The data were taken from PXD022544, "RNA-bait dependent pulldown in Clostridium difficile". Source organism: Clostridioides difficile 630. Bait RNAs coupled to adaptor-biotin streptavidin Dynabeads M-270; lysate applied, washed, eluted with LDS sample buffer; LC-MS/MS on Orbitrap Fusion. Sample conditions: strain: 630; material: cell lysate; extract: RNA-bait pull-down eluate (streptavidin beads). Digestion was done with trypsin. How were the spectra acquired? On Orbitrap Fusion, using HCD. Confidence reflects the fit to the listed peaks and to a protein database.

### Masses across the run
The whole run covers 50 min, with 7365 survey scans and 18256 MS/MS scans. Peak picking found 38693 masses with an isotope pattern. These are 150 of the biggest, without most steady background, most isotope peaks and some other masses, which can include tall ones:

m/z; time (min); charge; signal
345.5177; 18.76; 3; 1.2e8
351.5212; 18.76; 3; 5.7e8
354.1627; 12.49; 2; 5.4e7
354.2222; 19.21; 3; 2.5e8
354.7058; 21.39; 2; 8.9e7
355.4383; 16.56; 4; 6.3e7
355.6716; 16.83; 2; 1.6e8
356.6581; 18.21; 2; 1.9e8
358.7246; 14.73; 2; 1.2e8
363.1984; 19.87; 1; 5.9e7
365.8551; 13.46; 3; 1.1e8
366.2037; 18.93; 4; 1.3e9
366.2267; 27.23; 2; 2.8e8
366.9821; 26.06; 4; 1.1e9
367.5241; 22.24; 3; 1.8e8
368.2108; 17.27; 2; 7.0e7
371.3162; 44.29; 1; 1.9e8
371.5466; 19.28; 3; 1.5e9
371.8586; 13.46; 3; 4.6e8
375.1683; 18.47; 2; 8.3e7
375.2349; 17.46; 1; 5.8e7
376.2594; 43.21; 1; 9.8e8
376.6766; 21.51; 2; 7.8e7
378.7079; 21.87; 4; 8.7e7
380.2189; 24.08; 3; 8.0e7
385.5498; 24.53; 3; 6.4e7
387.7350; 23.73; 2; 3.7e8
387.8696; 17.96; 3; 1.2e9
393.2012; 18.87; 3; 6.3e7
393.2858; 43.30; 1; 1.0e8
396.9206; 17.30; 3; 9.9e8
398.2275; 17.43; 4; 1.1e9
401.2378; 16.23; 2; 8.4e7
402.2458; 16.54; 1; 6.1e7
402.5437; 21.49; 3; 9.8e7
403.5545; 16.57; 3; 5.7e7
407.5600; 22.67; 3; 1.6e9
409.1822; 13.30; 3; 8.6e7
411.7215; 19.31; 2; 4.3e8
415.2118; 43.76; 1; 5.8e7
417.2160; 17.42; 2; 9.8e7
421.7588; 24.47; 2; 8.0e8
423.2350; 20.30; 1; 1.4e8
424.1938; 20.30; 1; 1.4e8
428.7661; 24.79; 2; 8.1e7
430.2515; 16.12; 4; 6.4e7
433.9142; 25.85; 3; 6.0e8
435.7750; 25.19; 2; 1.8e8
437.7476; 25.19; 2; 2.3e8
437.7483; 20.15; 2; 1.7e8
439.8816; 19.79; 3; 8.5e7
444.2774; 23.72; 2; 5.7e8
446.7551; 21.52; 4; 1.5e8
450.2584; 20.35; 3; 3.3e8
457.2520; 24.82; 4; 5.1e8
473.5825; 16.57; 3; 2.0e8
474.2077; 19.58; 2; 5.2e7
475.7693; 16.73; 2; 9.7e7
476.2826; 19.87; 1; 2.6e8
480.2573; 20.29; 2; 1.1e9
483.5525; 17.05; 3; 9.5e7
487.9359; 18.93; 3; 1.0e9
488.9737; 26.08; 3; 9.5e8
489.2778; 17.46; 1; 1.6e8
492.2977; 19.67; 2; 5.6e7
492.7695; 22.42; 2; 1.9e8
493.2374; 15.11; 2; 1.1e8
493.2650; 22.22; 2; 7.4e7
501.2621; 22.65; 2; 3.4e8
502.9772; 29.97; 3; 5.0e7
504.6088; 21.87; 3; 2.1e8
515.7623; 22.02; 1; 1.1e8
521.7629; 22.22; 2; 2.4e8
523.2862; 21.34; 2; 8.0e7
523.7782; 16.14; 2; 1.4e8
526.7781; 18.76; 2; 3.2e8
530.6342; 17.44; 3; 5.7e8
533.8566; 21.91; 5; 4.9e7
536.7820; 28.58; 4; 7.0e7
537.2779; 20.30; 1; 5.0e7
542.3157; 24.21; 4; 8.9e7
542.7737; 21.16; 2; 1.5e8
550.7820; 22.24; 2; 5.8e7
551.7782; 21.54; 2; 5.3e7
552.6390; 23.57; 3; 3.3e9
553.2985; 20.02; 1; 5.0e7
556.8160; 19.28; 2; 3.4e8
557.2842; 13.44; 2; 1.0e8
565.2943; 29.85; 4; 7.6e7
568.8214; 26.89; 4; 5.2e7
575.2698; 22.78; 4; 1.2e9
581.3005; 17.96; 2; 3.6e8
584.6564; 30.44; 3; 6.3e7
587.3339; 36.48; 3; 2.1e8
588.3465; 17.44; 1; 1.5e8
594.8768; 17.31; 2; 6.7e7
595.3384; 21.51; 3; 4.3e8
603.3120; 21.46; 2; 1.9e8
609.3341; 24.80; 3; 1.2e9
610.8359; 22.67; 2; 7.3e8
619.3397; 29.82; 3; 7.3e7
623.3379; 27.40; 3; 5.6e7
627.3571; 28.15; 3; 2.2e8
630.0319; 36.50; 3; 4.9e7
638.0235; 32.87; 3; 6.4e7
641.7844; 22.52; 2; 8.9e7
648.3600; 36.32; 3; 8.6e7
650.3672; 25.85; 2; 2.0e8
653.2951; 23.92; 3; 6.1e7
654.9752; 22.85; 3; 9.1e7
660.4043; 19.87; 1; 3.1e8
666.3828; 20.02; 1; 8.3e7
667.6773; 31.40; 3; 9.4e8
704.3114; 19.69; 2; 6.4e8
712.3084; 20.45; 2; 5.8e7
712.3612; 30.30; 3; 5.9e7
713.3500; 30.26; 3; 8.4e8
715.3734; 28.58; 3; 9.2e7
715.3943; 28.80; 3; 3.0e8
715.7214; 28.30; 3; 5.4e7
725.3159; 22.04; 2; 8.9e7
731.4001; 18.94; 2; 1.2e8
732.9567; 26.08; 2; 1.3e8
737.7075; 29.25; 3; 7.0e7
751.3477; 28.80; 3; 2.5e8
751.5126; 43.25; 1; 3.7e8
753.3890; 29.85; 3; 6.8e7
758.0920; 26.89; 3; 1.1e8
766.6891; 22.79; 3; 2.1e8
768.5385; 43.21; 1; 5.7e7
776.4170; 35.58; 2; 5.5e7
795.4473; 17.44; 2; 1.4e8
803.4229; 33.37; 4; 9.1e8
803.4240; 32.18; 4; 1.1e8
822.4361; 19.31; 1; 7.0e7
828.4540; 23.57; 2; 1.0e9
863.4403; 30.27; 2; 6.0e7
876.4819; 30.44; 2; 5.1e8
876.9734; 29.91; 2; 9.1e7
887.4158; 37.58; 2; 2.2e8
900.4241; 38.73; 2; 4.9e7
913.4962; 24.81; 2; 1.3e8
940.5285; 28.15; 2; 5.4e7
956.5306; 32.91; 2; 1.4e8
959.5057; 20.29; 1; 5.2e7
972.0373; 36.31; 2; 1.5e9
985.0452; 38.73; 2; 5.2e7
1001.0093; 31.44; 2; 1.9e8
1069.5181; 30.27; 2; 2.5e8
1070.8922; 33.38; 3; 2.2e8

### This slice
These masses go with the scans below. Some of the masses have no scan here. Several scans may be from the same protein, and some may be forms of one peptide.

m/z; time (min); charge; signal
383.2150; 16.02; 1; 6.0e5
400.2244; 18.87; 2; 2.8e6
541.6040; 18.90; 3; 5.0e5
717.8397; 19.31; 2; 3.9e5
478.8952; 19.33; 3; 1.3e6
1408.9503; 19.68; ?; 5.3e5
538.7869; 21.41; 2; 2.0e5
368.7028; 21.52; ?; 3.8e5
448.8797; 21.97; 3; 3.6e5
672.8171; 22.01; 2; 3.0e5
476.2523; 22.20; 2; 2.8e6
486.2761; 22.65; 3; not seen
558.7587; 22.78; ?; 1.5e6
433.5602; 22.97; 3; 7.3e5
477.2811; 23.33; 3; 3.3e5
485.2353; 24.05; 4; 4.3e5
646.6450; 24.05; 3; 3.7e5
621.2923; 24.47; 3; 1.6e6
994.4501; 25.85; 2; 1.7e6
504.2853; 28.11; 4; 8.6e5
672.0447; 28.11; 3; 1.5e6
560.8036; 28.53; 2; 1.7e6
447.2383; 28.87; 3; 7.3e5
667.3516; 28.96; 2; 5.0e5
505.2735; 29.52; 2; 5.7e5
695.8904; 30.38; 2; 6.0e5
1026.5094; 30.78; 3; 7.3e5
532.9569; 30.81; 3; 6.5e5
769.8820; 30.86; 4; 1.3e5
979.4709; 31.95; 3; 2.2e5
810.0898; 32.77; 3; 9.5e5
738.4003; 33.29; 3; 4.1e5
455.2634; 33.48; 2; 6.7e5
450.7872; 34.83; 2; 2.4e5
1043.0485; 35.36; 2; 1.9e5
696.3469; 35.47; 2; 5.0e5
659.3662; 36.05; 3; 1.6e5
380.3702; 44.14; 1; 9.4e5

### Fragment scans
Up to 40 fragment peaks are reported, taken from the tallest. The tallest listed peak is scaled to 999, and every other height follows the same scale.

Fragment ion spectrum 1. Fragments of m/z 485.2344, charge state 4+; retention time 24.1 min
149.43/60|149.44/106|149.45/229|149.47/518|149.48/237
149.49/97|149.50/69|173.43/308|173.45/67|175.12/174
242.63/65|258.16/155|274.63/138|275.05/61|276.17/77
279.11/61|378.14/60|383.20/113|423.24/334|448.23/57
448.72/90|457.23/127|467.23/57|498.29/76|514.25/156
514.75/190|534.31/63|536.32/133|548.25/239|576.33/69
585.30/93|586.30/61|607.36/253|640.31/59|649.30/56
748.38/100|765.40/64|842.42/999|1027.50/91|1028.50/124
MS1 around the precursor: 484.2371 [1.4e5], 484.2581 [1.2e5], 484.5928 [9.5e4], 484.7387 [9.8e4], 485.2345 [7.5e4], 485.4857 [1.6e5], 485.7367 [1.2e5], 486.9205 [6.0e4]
Proposed peptide: KTHNQGVFDVYTPEM(+15.99)R
Assignment confidence: good
Interpreted peaks: y1 175.12 | y4-CH4SO^2 242.63 | y2-CH4SO 258.16 | y4^2 274.63 | b7^2 383.20 | b8-NH3^2 448.23 | b9^2 514.25 | b9^2 13C 514.75 | y4 548.25 | y5-CH4SO 585.30 | y5 649.30 | b7-NH3 748.38 | b7 765.40 | b9 1027.50

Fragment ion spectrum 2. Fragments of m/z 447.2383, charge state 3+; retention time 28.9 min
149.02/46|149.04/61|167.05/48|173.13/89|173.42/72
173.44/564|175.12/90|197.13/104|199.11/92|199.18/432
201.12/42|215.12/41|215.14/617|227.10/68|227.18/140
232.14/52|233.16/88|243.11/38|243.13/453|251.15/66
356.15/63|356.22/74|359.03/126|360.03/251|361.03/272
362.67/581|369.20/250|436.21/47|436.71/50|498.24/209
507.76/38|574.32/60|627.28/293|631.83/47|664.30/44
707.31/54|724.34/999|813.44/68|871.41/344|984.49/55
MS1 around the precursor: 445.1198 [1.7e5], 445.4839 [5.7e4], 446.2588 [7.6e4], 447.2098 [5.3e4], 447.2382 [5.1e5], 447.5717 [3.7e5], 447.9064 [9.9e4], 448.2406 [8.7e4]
Proposed peptide: ILEIFPEEHGR
Assignment confidence: firm
Interpreted peaks: y1 175.12 | internal-PE-CO 199.11 | a2 199.18 | y2-NH3 215.12 | internal-LE-CO 215.14 | internal-PE 227.10 | b2 227.18 | y2 232.14 | internal-LE 243.13 | internal-PEE 356.15 | b3 356.22 | y6^2 362.67 | y3 369.20 | y7^2 436.21 | y7^2 13C 436.71 | y4 498.24 | y5 627.28 | y6-NH3 707.31 | y6 724.34 | y7 871.41 | y8 984.49

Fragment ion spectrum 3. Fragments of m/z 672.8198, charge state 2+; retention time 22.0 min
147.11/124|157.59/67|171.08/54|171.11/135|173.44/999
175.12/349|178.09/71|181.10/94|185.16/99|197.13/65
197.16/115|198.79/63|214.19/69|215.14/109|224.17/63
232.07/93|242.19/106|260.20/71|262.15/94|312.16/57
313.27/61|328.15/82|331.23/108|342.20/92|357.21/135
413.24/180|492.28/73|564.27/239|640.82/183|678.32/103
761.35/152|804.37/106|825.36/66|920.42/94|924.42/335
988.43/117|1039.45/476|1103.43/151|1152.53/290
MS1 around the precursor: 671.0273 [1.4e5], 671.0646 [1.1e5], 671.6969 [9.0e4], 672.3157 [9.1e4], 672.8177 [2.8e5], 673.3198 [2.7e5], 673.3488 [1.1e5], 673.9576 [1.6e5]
Proposed peptide: KLDYM(+15.99)NPYER
Assignment confidence: firm
Interpreted peaks: y1 175.12 | a2 214.19 | b2-H2O 224.17 | b2 242.19 | b3 357.21 | y4 564.27 | prec-CH4SO^2 640.82 | y5 678.32 | y6 825.36 | y7-CH4SO 924.42 | y7 988.43 | y8-CH4SO 1039.45 | y8 1103.43 | b9-H2O 1152.53

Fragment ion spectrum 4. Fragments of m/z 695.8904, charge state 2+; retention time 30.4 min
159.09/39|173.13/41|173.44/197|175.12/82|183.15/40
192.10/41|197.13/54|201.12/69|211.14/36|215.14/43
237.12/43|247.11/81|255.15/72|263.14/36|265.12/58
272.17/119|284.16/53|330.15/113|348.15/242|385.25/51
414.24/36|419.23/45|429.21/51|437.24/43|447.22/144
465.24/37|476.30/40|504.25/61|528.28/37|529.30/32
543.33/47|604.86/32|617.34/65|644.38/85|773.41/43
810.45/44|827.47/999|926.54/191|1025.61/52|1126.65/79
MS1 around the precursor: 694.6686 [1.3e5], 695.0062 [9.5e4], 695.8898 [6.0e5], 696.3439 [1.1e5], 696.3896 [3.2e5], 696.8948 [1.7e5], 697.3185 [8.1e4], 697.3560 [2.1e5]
Proposed peptide: YTTVVPILGSGQR
Assignment confidence: firm
Interpreted peaks: internal-TV-CO 173.13 | y1 175.12 | internal-PI-CO 183.15 | internal-VP 197.13 | internal-TV 201.12 | internal-PI 211.14 | a2 237.12 | b2-H2O 247.11 | b2 265.12 | b3-H2O 348.15 | y8^2 414.24 | a4 437.24 | b4 465.24 | y5 504.25 | y6 617.34 | y8-NH3 810.45 | y8 827.47 | y9 926.54 | y10 1025.61 | y11 1126.65

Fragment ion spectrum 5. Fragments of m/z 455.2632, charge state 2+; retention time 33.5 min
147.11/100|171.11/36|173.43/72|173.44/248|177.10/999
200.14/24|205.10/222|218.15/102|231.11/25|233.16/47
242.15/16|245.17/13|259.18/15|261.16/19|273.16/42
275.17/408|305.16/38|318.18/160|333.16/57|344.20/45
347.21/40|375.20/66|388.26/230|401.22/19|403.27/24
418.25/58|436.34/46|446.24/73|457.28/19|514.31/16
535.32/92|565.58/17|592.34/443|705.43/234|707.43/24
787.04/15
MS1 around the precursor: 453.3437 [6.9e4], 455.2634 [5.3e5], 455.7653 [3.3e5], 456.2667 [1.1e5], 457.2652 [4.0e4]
Proposed peptide: GFLGFIGAK
Assignment confidence: firm
Interpreted peaks: y1 147.11 | internal-LG 171.11 | a2 177.10 | y2-H2O 200.14 | b2 205.10 | y2 218.15 | internal-FL-CO 233.16 | internal-IGA 242.15 | internal-FL 261.16 | y3 275.17 | b3 318.18 | a4 347.21 | b4 375.20 | y4 388.26 | y5 535.32 | y6 592.34 | y7 705.43

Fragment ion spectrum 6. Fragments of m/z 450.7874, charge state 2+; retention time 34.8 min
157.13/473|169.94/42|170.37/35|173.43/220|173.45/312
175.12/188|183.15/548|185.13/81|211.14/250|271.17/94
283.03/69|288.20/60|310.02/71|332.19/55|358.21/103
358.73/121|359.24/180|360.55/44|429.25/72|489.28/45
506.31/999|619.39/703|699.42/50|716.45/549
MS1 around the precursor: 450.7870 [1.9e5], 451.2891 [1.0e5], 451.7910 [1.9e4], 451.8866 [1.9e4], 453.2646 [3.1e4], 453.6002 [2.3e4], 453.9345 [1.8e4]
Proposed peptide: ALPLFALR
Assignment confidence: firm
Interpreted peaks: a2 157.13 | y1 175.12 | internal-LP-CO 183.15 | b2 185.13 | internal-LP 211.14 | y2-NH3 271.17 | y2 288.20 | internal-PLF 358.21 | y6^2 358.73 | y3 359.24 | internal-PLFA 429.25 | y4-NH3 489.28 | y4 506.31 | y5 619.39 | y6-NH3 699.42 | y6 716.45

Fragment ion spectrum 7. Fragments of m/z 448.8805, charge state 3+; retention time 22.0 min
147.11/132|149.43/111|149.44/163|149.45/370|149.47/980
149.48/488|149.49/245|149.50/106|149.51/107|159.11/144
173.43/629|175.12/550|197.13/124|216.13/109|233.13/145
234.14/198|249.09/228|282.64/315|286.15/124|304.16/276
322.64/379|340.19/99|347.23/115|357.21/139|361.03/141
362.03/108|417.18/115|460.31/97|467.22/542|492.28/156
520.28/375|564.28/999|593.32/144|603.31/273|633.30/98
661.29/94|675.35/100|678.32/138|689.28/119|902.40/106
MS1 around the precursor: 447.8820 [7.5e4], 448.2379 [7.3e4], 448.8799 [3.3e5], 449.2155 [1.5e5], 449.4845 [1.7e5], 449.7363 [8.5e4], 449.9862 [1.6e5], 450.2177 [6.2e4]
Same neutral mass as scan 3, at another charge and at about the same time. The peaks in common include that scan's b3, y1, y4 and y5.
Proposed peptide: KLDYM(+15.99)NPYER
Assignment confidence: firm
Interpreted peaks: y1 175.12 | y4^2 282.64 | y2-H2O 286.15 | y2 304.16 | b3-NH3 340.19 | b3 357.21 | y3 467.22 | a4 492.28 | b4 520.28 | y4 564.28 | b5-CH4SO 603.31 | y5-NH3 661.29 | y5 678.32

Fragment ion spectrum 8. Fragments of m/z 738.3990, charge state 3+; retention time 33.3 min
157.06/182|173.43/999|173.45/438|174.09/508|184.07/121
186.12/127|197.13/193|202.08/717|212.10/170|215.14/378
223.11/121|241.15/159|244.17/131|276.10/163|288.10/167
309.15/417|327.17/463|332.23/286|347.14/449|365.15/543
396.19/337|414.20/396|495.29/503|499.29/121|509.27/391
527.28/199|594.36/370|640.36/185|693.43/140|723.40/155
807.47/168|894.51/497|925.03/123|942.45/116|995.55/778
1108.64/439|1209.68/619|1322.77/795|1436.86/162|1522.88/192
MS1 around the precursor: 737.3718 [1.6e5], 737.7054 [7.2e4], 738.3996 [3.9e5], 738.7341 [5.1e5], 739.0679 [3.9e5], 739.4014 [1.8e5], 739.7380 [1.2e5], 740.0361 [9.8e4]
Proposed peptide: NSYPTQSILTITSNVVYGKK
Assignment confidence: firm
Interpreted peaks: a2 174.09 | b2-H2O 184.07 | internal-GK 186.12 | internal-LT-H2O 197.13 | b2 202.08 | internal-LT 215.14 | internal-PTQ-H2O 309.15 | internal-PTQ 327.17 | y3 332.23 | b3-H2O 347.14 | b3 365.15 | internal-PTQS 414.20 | y4 495.29 | internal-PTQSI 527.28 | y5 594.36 | internal-PTQSIL 640.36 | y6 693.43 | y7 807.47 | y8 894.51 | y17^2 925.03 | y9 995.55 | y10 1108.64 | y11 1209.68 | y12 1322.77 | y14 1522.88

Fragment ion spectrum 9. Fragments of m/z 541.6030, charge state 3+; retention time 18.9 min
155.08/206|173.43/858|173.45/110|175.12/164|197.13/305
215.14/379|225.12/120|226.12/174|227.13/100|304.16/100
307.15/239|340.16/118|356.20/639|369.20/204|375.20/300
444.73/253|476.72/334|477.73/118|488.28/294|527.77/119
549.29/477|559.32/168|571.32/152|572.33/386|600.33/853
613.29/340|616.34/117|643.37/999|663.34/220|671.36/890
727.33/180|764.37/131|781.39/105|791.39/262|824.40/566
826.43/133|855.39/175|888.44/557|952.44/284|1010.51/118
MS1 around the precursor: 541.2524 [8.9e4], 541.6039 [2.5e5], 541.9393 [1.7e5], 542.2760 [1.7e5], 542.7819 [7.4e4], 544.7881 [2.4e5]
Proposed peptide: RAGAPFAPGANPM(+15.99)HGR
Assignment confidence: firm
Interpreted peaks: y1 175.12 | internal-GAP 226.12 | b5^2 227.13 | y5^2 307.15 | internal-PGAN 340.16 | b4 356.20 | y3 369.20 | y9-CH4SO^2 444.73 | y9^2 476.72 | y5-CH4SO 549.29 | a6 572.33 | b6 600.33 | y5 613.29 | a7 643.37 | b7 671.36 | y6 727.33 | y8-CH4SO 791.39 | y8 855.39 | y9-CH4SO 888.44 | y9 952.44 | b11 1010.51

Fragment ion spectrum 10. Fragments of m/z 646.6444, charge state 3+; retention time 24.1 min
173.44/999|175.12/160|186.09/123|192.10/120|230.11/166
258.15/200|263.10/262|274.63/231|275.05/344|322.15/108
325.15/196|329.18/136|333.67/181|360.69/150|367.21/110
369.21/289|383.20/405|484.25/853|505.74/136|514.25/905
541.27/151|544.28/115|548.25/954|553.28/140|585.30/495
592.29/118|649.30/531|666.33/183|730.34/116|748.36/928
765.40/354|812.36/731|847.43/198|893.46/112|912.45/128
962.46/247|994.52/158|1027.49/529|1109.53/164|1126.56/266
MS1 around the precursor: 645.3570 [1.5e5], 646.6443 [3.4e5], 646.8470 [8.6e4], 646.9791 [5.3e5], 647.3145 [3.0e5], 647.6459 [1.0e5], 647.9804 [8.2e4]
The same neutral mass as scan 1, at another charge and at about the same time. Recurring here: scan 1's b7, b7^2, b9, b9^2, y1, y4, y4^2 and y5.
Proposed peptide: KTHNQGVFDVYTPEM(+15.99)R
Assignment confidence: firm
Interpreted peaks: y1 175.12 | internal-QG 186.09 | y2-CH4SO 258.15 | internal-FD 263.10 | y4^2 274.63 | y2 322.15 | y5^2 325.15 | b6^2 333.67 | b3 367.21 | b7^2 383.20 | y4-CH4SO 484.25 | b9-NH3^2 505.74 | b9^2 514.25 | y4 548.25 | y5-CH4SO 585.30 | b5-NH3 592.29 | y5 649.30 | b6 666.33 | y6-CH4SO 748.36 | b7 765.40 | y6 812.36 | y7-CH4SO 847.43 | b9 1027.49 | b10-NH3 1109.53 | b10 1126.56

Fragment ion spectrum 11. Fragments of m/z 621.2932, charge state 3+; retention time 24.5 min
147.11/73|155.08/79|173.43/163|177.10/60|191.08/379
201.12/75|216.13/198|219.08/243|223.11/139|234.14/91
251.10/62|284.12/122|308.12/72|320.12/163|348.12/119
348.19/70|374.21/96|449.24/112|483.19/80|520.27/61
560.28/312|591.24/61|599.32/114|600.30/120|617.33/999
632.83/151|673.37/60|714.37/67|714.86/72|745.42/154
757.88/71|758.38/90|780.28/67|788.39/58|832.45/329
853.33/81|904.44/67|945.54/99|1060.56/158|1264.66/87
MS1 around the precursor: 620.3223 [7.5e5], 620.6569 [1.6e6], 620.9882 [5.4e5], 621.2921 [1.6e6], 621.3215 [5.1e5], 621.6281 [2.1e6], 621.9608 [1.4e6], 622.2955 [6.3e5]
Proposed peptide: M(+15.99)AESYGFDISKPATNSK
Assignment confidence: firm
Interpreted peaks: y1 147.11 | b2-CH4SO 155.08 | a2 191.08 | internal-IS 201.12 | y2-H2O 216.13 | b2 219.08 | internal-SY-CO 223.11 | y2 234.14 | internal-SY 251.10 | b3-CH4SO 284.12 | internal-SYG 308.12 | a3 320.12 | b3 348.12 | y3 348.19 | y4 449.24 | internal-YGFD 483.19 | y5 520.27 | b6-CH4SO 591.24 | y6-H2O 599.32 | y6-NH3 600.30 | y6 617.33 | y12^2 632.83 | y13^2 714.37 | y7 745.42 | y14^2 757.88 | y14^2 13C 758.38 | y8 832.45 | y9 945.54 | y10 1060.56 | y12 1264.66

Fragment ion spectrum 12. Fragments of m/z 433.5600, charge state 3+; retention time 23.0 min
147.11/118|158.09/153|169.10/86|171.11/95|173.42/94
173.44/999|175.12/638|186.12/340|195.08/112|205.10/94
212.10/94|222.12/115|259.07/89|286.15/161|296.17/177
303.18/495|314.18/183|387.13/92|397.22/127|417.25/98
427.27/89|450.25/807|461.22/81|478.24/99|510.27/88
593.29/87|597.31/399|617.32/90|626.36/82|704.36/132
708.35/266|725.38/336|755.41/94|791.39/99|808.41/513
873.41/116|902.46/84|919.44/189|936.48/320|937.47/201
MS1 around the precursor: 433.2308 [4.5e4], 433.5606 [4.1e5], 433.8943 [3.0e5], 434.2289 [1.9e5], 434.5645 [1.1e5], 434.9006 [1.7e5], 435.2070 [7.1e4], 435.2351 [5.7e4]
Proposed peptide: IGKQM(+15.99)QFFGAR
Assignment confidence: firm
Interpreted peaks: y1-NH3 158.09 | b2 171.11 | y1 175.12 | internal-GK 186.12 | internal-FG 205.10 | y3-NH3 286.15 | y3 303.18 | internal-GKQ 314.18 | b4 427.27 | y4 450.25 | internal-GKQM(+15.99) 461.22 | y10^2 593.29 | y5 597.31 | y6-NH3 708.35 | y6 725.38 | y7-CH4SO 808.41

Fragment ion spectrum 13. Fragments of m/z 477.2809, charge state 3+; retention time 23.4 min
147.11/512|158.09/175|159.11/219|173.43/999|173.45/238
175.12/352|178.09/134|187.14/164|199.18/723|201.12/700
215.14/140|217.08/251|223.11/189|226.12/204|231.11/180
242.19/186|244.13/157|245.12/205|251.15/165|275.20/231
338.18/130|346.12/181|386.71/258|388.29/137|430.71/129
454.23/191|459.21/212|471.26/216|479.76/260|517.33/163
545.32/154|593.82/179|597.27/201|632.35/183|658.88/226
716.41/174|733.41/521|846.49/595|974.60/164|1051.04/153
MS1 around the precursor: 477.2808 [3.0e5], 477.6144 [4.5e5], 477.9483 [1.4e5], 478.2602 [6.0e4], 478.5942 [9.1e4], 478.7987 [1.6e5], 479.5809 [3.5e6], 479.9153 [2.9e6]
Proposed peptide: ILNDKLTDELKK
Assignment confidence: firm
Interpreted peaks: y1 147.11 | a2 199.18 | y2 275.20 | internal-TDE 346.12 | y3 388.29 | internal-LTDE 459.21 | internal-LNDK 471.26 | y4 517.33 | y9^2 545.32 | y10-NH3^2 593.82 | y5 632.35 | y11^2 658.88 | y6 733.41 | y7 846.49 | y8 974.60

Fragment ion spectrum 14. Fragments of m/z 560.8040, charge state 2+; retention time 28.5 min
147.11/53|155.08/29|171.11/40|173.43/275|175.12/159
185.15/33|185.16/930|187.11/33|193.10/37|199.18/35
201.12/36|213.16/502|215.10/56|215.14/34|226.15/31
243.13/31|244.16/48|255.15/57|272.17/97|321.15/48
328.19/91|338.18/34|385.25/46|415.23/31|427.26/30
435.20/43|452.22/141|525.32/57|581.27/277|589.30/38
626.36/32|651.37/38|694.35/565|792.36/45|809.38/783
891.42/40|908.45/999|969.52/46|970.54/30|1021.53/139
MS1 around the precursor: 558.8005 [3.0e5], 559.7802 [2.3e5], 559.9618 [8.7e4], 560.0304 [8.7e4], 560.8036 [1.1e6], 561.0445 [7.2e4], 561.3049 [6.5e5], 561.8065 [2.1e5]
Proposed peptide: VLVDIENYR
Assignment confidence: firm
Interpreted peaks: y1 175.12 | a2 185.16 | internal-VD-CO 187.11 | b2 213.16 | internal-VD 215.10 | internal-IE-CO 215.14 | internal-IE 243.13 | y2-NH3 321.15 | internal-LVD 328.19 | y2 338.18 | b4 427.26 | y3-NH3 435.20 | y3 452.22 | y4 581.27 | b6-H2O 651.37 | y5 694.35 | y6-NH3 792.36 | y6 809.38 | y7-NH3 891.42 | y7 908.45 | y8 1021.53

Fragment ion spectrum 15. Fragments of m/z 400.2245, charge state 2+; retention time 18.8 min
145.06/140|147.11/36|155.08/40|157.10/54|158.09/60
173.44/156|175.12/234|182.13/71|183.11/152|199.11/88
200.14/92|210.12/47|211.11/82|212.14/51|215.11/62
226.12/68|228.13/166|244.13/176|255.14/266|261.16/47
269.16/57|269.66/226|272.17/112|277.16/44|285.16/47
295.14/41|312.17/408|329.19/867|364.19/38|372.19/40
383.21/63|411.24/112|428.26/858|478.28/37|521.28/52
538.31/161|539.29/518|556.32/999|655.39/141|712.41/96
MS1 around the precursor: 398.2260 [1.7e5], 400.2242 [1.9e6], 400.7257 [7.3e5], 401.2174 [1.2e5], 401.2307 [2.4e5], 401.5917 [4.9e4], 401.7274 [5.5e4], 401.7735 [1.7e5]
Proposed peptide: SGVQVGPR
Assignment confidence: firm
Interpreted peaks: b2 145.06 | internal-GP 155.08 | internal-GV 157.10 | y1-NH3 158.09 | y1 175.12 | internal-VQ-CO 200.14 | b3-H2O 226.12 | internal-VQ 228.13 | b3 244.13 | y2-NH3 255.14 | y2 272.17 | internal-GVQ 285.16 | y3-NH3 312.17 | y3 329.19 | b4 372.19 | y4-NH3 411.24 | y4 428.26 | y5-NH3 539.29 | y5 556.32 | y6 655.39 | y7 712.41

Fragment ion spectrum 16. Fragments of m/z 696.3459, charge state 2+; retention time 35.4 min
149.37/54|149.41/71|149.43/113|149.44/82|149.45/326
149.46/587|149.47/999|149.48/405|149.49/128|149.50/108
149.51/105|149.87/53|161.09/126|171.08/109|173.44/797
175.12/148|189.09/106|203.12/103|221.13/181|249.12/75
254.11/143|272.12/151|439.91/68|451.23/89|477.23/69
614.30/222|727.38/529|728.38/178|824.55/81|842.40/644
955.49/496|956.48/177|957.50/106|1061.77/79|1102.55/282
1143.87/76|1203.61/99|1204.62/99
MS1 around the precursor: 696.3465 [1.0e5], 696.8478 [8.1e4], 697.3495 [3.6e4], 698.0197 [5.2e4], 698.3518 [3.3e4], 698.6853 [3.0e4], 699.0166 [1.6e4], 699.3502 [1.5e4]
Proposed peptide: TSTFLDIYFER
Assignment confidence: firm
Interpreted peaks: a2 161.09 | b2-H2O 171.08 | y1 175.12 | b2 189.09 | b3-H2O 272.12 | y3 451.23 | internal-TFLD 477.23 | y4 614.30 | y5 727.38 | y6 842.40 | y7 955.49 | y8 1102.55 | y9 1203.61 | y9 13C 1204.62

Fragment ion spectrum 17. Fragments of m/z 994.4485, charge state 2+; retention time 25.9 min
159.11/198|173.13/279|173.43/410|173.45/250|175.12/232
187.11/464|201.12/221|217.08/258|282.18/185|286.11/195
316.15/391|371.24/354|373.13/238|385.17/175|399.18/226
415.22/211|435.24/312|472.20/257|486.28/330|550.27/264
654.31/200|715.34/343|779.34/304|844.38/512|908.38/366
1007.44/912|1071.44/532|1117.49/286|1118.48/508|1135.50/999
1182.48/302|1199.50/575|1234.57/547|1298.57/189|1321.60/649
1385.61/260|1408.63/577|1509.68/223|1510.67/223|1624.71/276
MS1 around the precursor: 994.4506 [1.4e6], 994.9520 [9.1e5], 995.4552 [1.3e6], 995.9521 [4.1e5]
Proposed peptide: VSIDTSSVQYENDDLM(+15.99)R
Assignment confidence: firm
Interpreted peaks: a2 159.11 | y1 175.12 | b2 187.11 | b3-H2O 282.18 | internal-SID 316.15 | y3-CH4SO 371.24 | b4 415.22 | y3 435.24 | y4 550.27 | y6-CH4SO 715.34 | y6 779.34 | y7-CH4SO 844.38 | y7 908.38 | y8-CH4SO 1007.44 | y8 1071.44 | y9-CH4SO 1135.50 | y9-NH3 1182.48 | y9 1199.50 | y10-CH4SO 1234.57 | y10 1298.57 | y11-CH4SO 1321.60 | y11 1385.61 | y12-CH4SO 1408.63 | y13-CH4SO 1509.68 | y14-CH4SO 1624.71

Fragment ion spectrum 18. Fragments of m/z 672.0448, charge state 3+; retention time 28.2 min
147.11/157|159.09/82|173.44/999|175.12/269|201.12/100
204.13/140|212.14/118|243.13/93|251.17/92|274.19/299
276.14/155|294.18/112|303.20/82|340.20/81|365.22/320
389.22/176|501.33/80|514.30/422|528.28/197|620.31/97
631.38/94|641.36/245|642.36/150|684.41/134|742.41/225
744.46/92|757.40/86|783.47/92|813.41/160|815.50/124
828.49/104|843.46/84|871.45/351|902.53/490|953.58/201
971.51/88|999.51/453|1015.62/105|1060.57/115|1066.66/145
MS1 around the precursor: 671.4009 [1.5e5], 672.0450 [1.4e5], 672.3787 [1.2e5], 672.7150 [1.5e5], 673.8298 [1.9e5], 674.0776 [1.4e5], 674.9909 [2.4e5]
Proposed peptide: LREEITEQISALNELKK
Assignment confidence: firm
Interpreted peaks: y1 147.11 | b4 528.28 | y5 631.38 | b5 641.36 | b6 742.41 | y6 744.46 | y7 815.50 | a7 843.46 | b7 871.45 | y8 902.53 | a8 971.51 | b8 999.51 | y9 1015.62

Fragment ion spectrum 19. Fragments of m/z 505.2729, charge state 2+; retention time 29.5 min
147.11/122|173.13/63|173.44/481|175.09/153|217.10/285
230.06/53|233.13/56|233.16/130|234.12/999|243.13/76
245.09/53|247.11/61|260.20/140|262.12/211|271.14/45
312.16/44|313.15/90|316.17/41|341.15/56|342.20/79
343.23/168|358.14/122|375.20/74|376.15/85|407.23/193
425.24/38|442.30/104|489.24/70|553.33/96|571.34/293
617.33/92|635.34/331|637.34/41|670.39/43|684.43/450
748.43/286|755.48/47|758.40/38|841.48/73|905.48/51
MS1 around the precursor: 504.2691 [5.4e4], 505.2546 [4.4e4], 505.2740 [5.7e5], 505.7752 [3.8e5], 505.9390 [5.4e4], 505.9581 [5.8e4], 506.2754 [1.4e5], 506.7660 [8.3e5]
Proposed peptide: NFIEVM(+15.99)LK
Assignment confidence: firm
Interpreted peaks: y1 147.11 | a2 234.12 | internal-IE 243.13 | b2-NH3 245.09 | internal-VM(+15.99) 247.11 | y2 260.20 | b2 262.12 | internal-IEV 342.20 | y3-CH4SO 343.23 | internal-EVM(+15.99)-H2O 358.14 | b3 375.20 | internal-EVM(+15.99) 376.15 | y3 407.23 | y4-CH4SO 442.30 | internal-IEVM(+15.99) 489.24 | y5-CH4SO 571.34 | y5-H2O 617.33 | y5 635.34 | y6-CH4SO 684.43 | y6 748.43

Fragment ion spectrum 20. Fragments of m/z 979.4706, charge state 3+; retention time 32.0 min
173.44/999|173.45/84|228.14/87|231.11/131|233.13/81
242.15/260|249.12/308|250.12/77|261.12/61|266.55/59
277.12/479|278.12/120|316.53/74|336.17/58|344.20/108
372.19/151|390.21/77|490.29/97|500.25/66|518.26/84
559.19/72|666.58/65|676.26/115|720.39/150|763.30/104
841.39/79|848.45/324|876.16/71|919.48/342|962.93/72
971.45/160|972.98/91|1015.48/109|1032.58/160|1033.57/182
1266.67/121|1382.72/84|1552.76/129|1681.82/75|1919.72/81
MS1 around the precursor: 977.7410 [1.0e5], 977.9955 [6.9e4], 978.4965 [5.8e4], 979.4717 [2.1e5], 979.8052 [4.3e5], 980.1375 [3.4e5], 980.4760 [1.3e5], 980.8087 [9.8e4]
Proposed peptide: EFIQLNYSPYEGNDSFLAGATENTKK
Assignment confidence: good
Interpreted peaks: internal-LN 228.14 | internal-PY-CO 233.13 | internal-IQ 242.15 | a2 249.12 | internal-PY 261.12 | b2 277.12 | b3-H2O 372.19 | b3 390.21 | y4 490.29 | b4-H2O 500.25 | b4 518.26 | internal-PYEGND 676.26 | y6 720.39 | y16^2 841.39 | y8 848.45 | y9 919.48 | y18^2 971.45 | y10 1032.58 | y12 1266.67 | y15 1552.76 | y16 1681.82

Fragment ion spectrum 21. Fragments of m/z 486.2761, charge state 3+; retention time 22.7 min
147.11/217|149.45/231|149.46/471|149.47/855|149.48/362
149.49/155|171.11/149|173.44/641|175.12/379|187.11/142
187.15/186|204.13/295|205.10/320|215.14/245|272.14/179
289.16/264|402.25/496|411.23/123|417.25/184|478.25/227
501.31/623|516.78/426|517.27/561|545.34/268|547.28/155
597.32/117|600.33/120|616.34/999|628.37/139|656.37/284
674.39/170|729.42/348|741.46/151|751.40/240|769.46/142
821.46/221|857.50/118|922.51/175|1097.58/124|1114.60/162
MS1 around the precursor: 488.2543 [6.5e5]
Proposed peptide: LTKEQQLDVINR
Assignment confidence: firm
Interpreted peaks: y1 175.12 | a2 187.15 | b2 215.14 | y2-NH3 272.14 | y2 289.16 | y3 402.25 | y4 501.31 | b5 600.33 | y5 616.34 | y6 729.42

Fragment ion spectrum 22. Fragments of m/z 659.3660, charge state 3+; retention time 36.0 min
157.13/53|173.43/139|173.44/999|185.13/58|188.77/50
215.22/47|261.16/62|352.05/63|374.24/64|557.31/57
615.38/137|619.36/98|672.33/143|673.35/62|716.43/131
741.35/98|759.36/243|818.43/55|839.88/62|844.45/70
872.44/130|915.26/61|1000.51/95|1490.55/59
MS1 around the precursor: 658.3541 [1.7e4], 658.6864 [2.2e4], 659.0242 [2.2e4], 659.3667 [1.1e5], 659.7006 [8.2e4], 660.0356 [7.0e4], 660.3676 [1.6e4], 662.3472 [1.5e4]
Proposed peptide: RGETLDSIQFLTGLALNK
Assignment confidence: firm
Interpreted peaks: y2 261.16 | y3 374.24 | b5 557.31 | y6 615.38 | b6 672.33 | y7 716.43 | b7-H2O 741.35 | b7 759.36 | a8 844.45 | b8 872.44 | b9 1000.51

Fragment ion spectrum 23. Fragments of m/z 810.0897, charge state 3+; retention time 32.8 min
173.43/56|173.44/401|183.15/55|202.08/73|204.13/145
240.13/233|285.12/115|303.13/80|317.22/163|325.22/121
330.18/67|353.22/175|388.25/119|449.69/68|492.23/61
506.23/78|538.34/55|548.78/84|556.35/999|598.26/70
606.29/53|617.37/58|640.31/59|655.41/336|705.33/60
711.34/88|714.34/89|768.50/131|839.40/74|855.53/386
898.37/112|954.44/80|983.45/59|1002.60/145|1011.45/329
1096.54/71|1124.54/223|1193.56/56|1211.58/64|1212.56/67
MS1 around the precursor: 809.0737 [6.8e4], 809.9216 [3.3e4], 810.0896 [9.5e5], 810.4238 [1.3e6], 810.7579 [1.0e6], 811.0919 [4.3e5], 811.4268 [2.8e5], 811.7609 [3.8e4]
Proposed peptide: LPYEHAQDGISNTFSIVPAALGK
Assignment confidence: firm
Interpreted peaks: a2 183.15 | internal-SN 202.08 | y2 204.13 | internal-PAA 240.13 | internal-SNT-H2O 285.12 | internal-SNT 303.13 | y3 317.22 | internal-PAAL 353.22 | y4 388.25 | b9^2 506.23 | y6 556.35 | internal-PYEHA 598.26 | b11^2 606.29 | b5 640.31 | y7 655.41 | b6 711.34 | y8 768.50 | b7 839.40 | y9 855.53 | b8 954.44 | a9 983.45 | y10 1002.60 | b9 1011.45 | a10 1096.54 | b10 1124.54 | b11-H2O 1193.56 | b11 1211.58

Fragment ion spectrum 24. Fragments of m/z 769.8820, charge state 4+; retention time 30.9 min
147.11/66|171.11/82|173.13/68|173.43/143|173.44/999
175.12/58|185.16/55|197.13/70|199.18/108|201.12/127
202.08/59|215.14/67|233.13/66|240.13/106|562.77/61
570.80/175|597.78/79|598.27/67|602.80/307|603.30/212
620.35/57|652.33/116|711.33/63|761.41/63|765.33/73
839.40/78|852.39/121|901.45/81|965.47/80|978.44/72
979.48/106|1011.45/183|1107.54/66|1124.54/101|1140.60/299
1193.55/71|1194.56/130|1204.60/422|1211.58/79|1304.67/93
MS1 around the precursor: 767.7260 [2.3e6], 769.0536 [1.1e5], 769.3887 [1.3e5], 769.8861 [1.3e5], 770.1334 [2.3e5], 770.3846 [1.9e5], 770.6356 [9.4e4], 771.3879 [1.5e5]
Compared with scan 23, this peptide measures about 648.25 Da heavier. Recurring here: scan 23's b7, b9, b10 and b11. Shifted by that mass: scan 23's y2 to 852.39 (y7 here), y3 to 965.47 (y8 here), y6 to 1204.60 (y11 here).
Proposed peptide: LPYEHAQDGISNTFSIVPAALGKDM(+15.99)TER
Assignment confidence: good
Interpreted peaks: y1 175.12 | internal-PAA 240.13 | b10^2 562.77 | y11-CH4SO^2 570.80 | b11-NH3^2 597.78 | y11^2 602.80 | y12^2 652.33 | b7 839.40 | y7 852.39 | y8 965.47 | b9 1011.45 | y10 1107.54 | b10 1124.54 | y11-CH4SO 1140.60 | b11-H2O 1193.55 | b11-NH3 1194.56 | y11 1204.60 | b11 1211.58

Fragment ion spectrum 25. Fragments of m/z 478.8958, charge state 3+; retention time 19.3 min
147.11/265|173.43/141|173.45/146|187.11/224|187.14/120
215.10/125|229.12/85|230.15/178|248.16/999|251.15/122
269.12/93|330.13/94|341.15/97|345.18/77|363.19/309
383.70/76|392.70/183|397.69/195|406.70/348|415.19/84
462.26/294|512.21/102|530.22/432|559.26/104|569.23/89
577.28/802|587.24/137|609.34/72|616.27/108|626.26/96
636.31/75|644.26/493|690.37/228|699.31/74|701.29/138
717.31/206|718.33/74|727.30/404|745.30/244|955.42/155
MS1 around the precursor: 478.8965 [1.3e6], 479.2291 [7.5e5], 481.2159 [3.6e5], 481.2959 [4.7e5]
Proposed peptide: EREN(+0.98)GGTLDVDTK
Assignment confidence: firm
Interpreted peaks: y1 147.11 | internal-DV-CO 187.11 | internal-DV 215.10 | internal-LD 229.12 | y2-H2O 230.15 | y2 248.16 | b2-NH3 269.12 | internal-DVD 330.13 | y3-H2O 345.18 | y3 363.19 | b3 415.19 | y4 462.26 | b4-H2O 512.21 | b4 530.22 | b5-H2O 569.23 | y5 577.28 | b5 587.24 | a6 616.27 | b6-H2O 626.26 | b6 644.26 | y6 690.37 | a7 717.31 | b7-H2O 727.30 | b7 745.30

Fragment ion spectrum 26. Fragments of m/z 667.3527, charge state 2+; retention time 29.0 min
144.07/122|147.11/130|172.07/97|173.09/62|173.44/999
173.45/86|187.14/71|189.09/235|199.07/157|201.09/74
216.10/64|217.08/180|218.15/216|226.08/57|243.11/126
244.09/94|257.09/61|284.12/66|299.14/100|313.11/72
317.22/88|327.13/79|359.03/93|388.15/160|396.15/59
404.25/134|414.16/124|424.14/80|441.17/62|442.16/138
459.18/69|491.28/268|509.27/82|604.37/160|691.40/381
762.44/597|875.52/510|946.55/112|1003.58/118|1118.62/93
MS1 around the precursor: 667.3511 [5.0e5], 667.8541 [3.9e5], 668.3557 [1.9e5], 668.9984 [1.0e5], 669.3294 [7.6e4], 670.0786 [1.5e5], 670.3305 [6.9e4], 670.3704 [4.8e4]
Proposed peptide: DTNGALASLSSVAK
Assignment confidence: firm
Interpreted peaks: y1 147.11 | internal-NG 172.07 | a2 189.09 | b2-H2O 199.07 | internal-TN 216.10 | b2 217.08 | y2 218.15 | b3-H2O 313.11 | y3 317.22 | b4 388.15 | y4 404.25 | b5-H2O 441.17 | b5-NH3 442.16 | b5 459.18 | y5 491.28 | y6 604.37 | y7 691.40 | y8 762.44 | y9 875.52 | y10 946.55 | y11 1003.58

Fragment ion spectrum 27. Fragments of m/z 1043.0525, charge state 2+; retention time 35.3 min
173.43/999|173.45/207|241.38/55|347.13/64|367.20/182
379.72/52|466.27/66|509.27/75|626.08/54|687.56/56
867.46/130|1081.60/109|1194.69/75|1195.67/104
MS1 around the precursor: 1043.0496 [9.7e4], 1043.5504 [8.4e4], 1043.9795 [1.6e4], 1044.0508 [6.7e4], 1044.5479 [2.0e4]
Against scan 8, the neutral mass is about 128.08 Da lighter. Moved by the same mass: that scan's y5 to 466.27 (y4 here), y9 to 867.46 (y8 here), y11 to 1081.60 (y10 here), y12 to 1194.69 (y11 here).
Proposed peptide: NSYPTQSILTITSNVVYGK
Assignment confidence: good
Interpreted peaks: b3-H2O 347.13 | y3 367.20 | y4 466.27 | y8 867.46 | y10 1081.60 | y11 1194.69

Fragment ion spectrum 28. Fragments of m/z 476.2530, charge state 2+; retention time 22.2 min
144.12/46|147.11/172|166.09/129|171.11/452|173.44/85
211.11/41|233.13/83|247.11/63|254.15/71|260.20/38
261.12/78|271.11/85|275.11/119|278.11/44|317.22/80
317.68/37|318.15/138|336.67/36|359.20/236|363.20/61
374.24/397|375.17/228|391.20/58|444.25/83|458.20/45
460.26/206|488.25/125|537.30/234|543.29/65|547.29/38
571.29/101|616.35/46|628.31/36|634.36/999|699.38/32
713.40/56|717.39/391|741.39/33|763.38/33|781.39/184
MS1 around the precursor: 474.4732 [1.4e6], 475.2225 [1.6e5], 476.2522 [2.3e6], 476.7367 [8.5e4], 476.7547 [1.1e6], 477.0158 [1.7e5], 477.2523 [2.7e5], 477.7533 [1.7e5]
Proposed peptide: AVM(+15.99)PYGGIK
Assignment confidence: firm
Interpreted peaks: y1 147.11 | b2 171.11 | internal-PY-CO 233.13 | internal-VM(+15.99) 247.11 | b3-CH4SO 254.15 | y2 260.20 | internal-PY 261.12 | internal-YGG 278.11 | y3 317.22 | y6^2 317.68 | b3 318.15 | y7-CH4SO^2 359.20 | y4 374.24 | internal-PYGG 375.17 | y7^2 391.20 | prec-CH4SO^2 444.25 | internal-PYGGI 488.25 | y5 537.30 | b6-CH4SO 571.29 | b7-CH4SO 628.31 | y6 634.36 | y7-CH4SO 717.39 | b8-CH4SO 741.39 | y7 781.39

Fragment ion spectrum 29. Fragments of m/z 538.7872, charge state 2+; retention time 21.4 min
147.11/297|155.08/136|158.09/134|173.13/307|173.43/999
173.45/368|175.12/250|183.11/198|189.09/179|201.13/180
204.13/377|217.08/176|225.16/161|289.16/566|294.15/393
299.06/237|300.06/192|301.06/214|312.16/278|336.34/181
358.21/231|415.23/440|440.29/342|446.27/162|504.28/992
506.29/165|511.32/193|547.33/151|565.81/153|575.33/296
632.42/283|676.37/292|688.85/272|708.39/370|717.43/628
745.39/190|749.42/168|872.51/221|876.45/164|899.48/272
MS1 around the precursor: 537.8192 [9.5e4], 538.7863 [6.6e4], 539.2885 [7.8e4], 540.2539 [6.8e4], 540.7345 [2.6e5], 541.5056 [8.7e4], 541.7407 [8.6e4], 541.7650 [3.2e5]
Proposed peptide: LSEATAPLM(+15.99)K
Assignment confidence: firm
Interpreted peaks: y1 147.11 | a2 173.13 | b2-H2O 183.11 | b2 201.13 | y2 294.15 | b3-H2O 312.16 | y4-CH4SO 440.29 | y4 504.28 | y5-CH4SO 511.32 | y5 575.33 | y6 676.37 | y8 876.45 | y9-CH4SO 899.48

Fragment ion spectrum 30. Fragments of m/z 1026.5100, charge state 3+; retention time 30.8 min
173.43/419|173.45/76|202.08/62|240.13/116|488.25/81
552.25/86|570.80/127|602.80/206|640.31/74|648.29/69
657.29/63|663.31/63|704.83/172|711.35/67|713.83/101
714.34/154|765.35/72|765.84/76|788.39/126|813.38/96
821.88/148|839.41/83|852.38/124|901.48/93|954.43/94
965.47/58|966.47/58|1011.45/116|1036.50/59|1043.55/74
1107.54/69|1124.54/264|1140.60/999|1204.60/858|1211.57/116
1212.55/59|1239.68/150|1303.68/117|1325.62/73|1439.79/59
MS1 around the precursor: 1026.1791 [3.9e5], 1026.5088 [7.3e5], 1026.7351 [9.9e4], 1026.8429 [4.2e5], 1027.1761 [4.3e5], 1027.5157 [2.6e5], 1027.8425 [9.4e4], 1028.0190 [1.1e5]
Proposed peptide: LPYEHAQDGISNTFSIVPAALGKDM(+15.99)TER picked at isotope +1
Assignment confidence: firm
Interpreted peaks: internal-SN 202.08 | internal-PAA 240.13 | y4-CH4SO 488.25 | y4 552.25 | y11-CH4SO^2 570.80 | y11^2 602.80 | b5 640.31 | b12^2 663.31 | b13-H2O^2 704.83 | b6 711.35 | b13^2 713.83 | b13^2 13C 714.34 | y7-CH4SO 788.39 | b15-H2O^2 821.88 | b7 839.41 | y7 852.38 | y8-CH4SO 901.48 | b8 954.43 | y8 965.47 | y8 13C 966.47 | b9 1011.45 | y9 1036.50 | y10-CH4SO 1043.55 | y10 1107.54 | b10 1124.54 | y11-CH4SO 1140.60 | y11 1204.60 | b11 1211.57 | y12 1303.68 | b12 1325.62 | y14-CH4SO 1439.79

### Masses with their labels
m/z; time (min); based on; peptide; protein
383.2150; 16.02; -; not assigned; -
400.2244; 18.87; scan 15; SGVQVGPR; plfB
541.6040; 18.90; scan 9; RAGAPFAPGANPM(+15.99)HGR; plfB
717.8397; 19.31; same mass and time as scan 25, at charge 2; EREN(+0.98)GGTLDVDTK; plfB
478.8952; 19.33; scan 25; EREN(+0.98)GGTLDVDTK; plfB
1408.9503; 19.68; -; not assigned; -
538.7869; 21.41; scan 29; LSEATAPLM(+15.99)K; Bifunctional carbon monoxide dehydrogenase/acetyl-CoA synthase, delta subunit (Q189S0)
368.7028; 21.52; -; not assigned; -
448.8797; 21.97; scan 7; KLDYM(+15.99)NPYER; jag
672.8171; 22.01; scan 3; KLDYM(+15.99)NPYER; jag
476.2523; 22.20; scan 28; AVM(+15.99)PYGGIK; plfB
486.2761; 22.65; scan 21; LTKEQQLDVINR; plfB
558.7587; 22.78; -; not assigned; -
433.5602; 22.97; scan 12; IGKQM(+15.99)QFFGAR; plfB
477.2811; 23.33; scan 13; ILNDKLTDELKK; codY
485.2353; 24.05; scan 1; KTHNQGVFDVYTPEM(+15.99)R; plfB
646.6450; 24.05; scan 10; KTHNQGVFDVYTPEM(+15.99)R; plfB
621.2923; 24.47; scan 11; M(+15.99)AESYGFDISKPATNSK; plfB
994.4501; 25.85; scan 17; VSIDTSSVQYENDDLM(+15.99)R; plfB
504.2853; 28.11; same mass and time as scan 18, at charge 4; LREEITEQISALNELKK; plfB
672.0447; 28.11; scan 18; LREEITEQISALNELKK; plfB
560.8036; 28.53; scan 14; VLVDIENYR; jag
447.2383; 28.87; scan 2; ILEIFPEEHGR; codY
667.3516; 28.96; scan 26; DTNGALASLSSVAK; plfB
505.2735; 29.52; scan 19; NFIEVM(+15.99)LK; jag
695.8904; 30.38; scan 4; YTTVVPILGSGQR; codY
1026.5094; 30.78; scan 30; LPYEHAQDGISNTFSIVPAALGKDM(+15.99)TER picked at isotope +1; plfB
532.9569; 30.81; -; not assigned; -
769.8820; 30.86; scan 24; LPYEHAQDGISNTFSIVPAALGKDM(+15.99)TER; plfB
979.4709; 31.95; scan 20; EFIQLNYSPYEGNDSFLAGATENTKK; plfB
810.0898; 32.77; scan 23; LPYEHAQDGISNTFSIVPAALGK; plfB
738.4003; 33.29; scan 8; NSYPTQSILTITSNVVYGKK; plfB
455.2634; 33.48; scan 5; GFLGFIGAK; jag
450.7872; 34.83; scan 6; ALPLFALR; Bifunctional carbon monoxide dehydrogenase/acetyl-CoA synthase, delta subunit (Q189S0)
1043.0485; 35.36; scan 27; NSYPTQSILTITSNVVYGK; plfB
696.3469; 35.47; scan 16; TSTFLDIYFER; plfB
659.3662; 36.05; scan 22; RGETLDSIQFLTGLALNK; jag
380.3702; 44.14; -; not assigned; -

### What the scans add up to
- Scans 1, 8, 9, 10, 11, 12, 15, 16, 17, 18, 20, 21, 23, 24, 25, 26, 27, 28 and 30: 17 peptides of Formate acetyltransferase (plfB, Q189V5). These scans cover residues 20-45, 57-69, 101-109, 135-150, 208-241, 268-278, 379-395, 413-423, 442-449, 584-603, 612-669 and 725-736 of its 743 residues.
- Scans 2, 4 and 13: 3 peptides of Global transcriptional regulator CodY (codY, Q18BE1). These scans cover residues 97-107, 111-123 and 245-256 of its 261 residues.
- Scans 3, 5, 7, 14, 19 and 22: 5 peptides of RNA-binding protein KhpB (jag, Q181S9). These scans cover residues 42-50, 68-75, 108-125, 134-142 and 168-177 of its 209 residues.
- Scans 6 and 29: 2 peptides of Bifunctional carbon monoxide dehydrogenase/acetyl-CoA synthase, delta subunit (CD630_07260, Q189S0). These scans cover residues 53-62 and 304-311 of its 455 residues.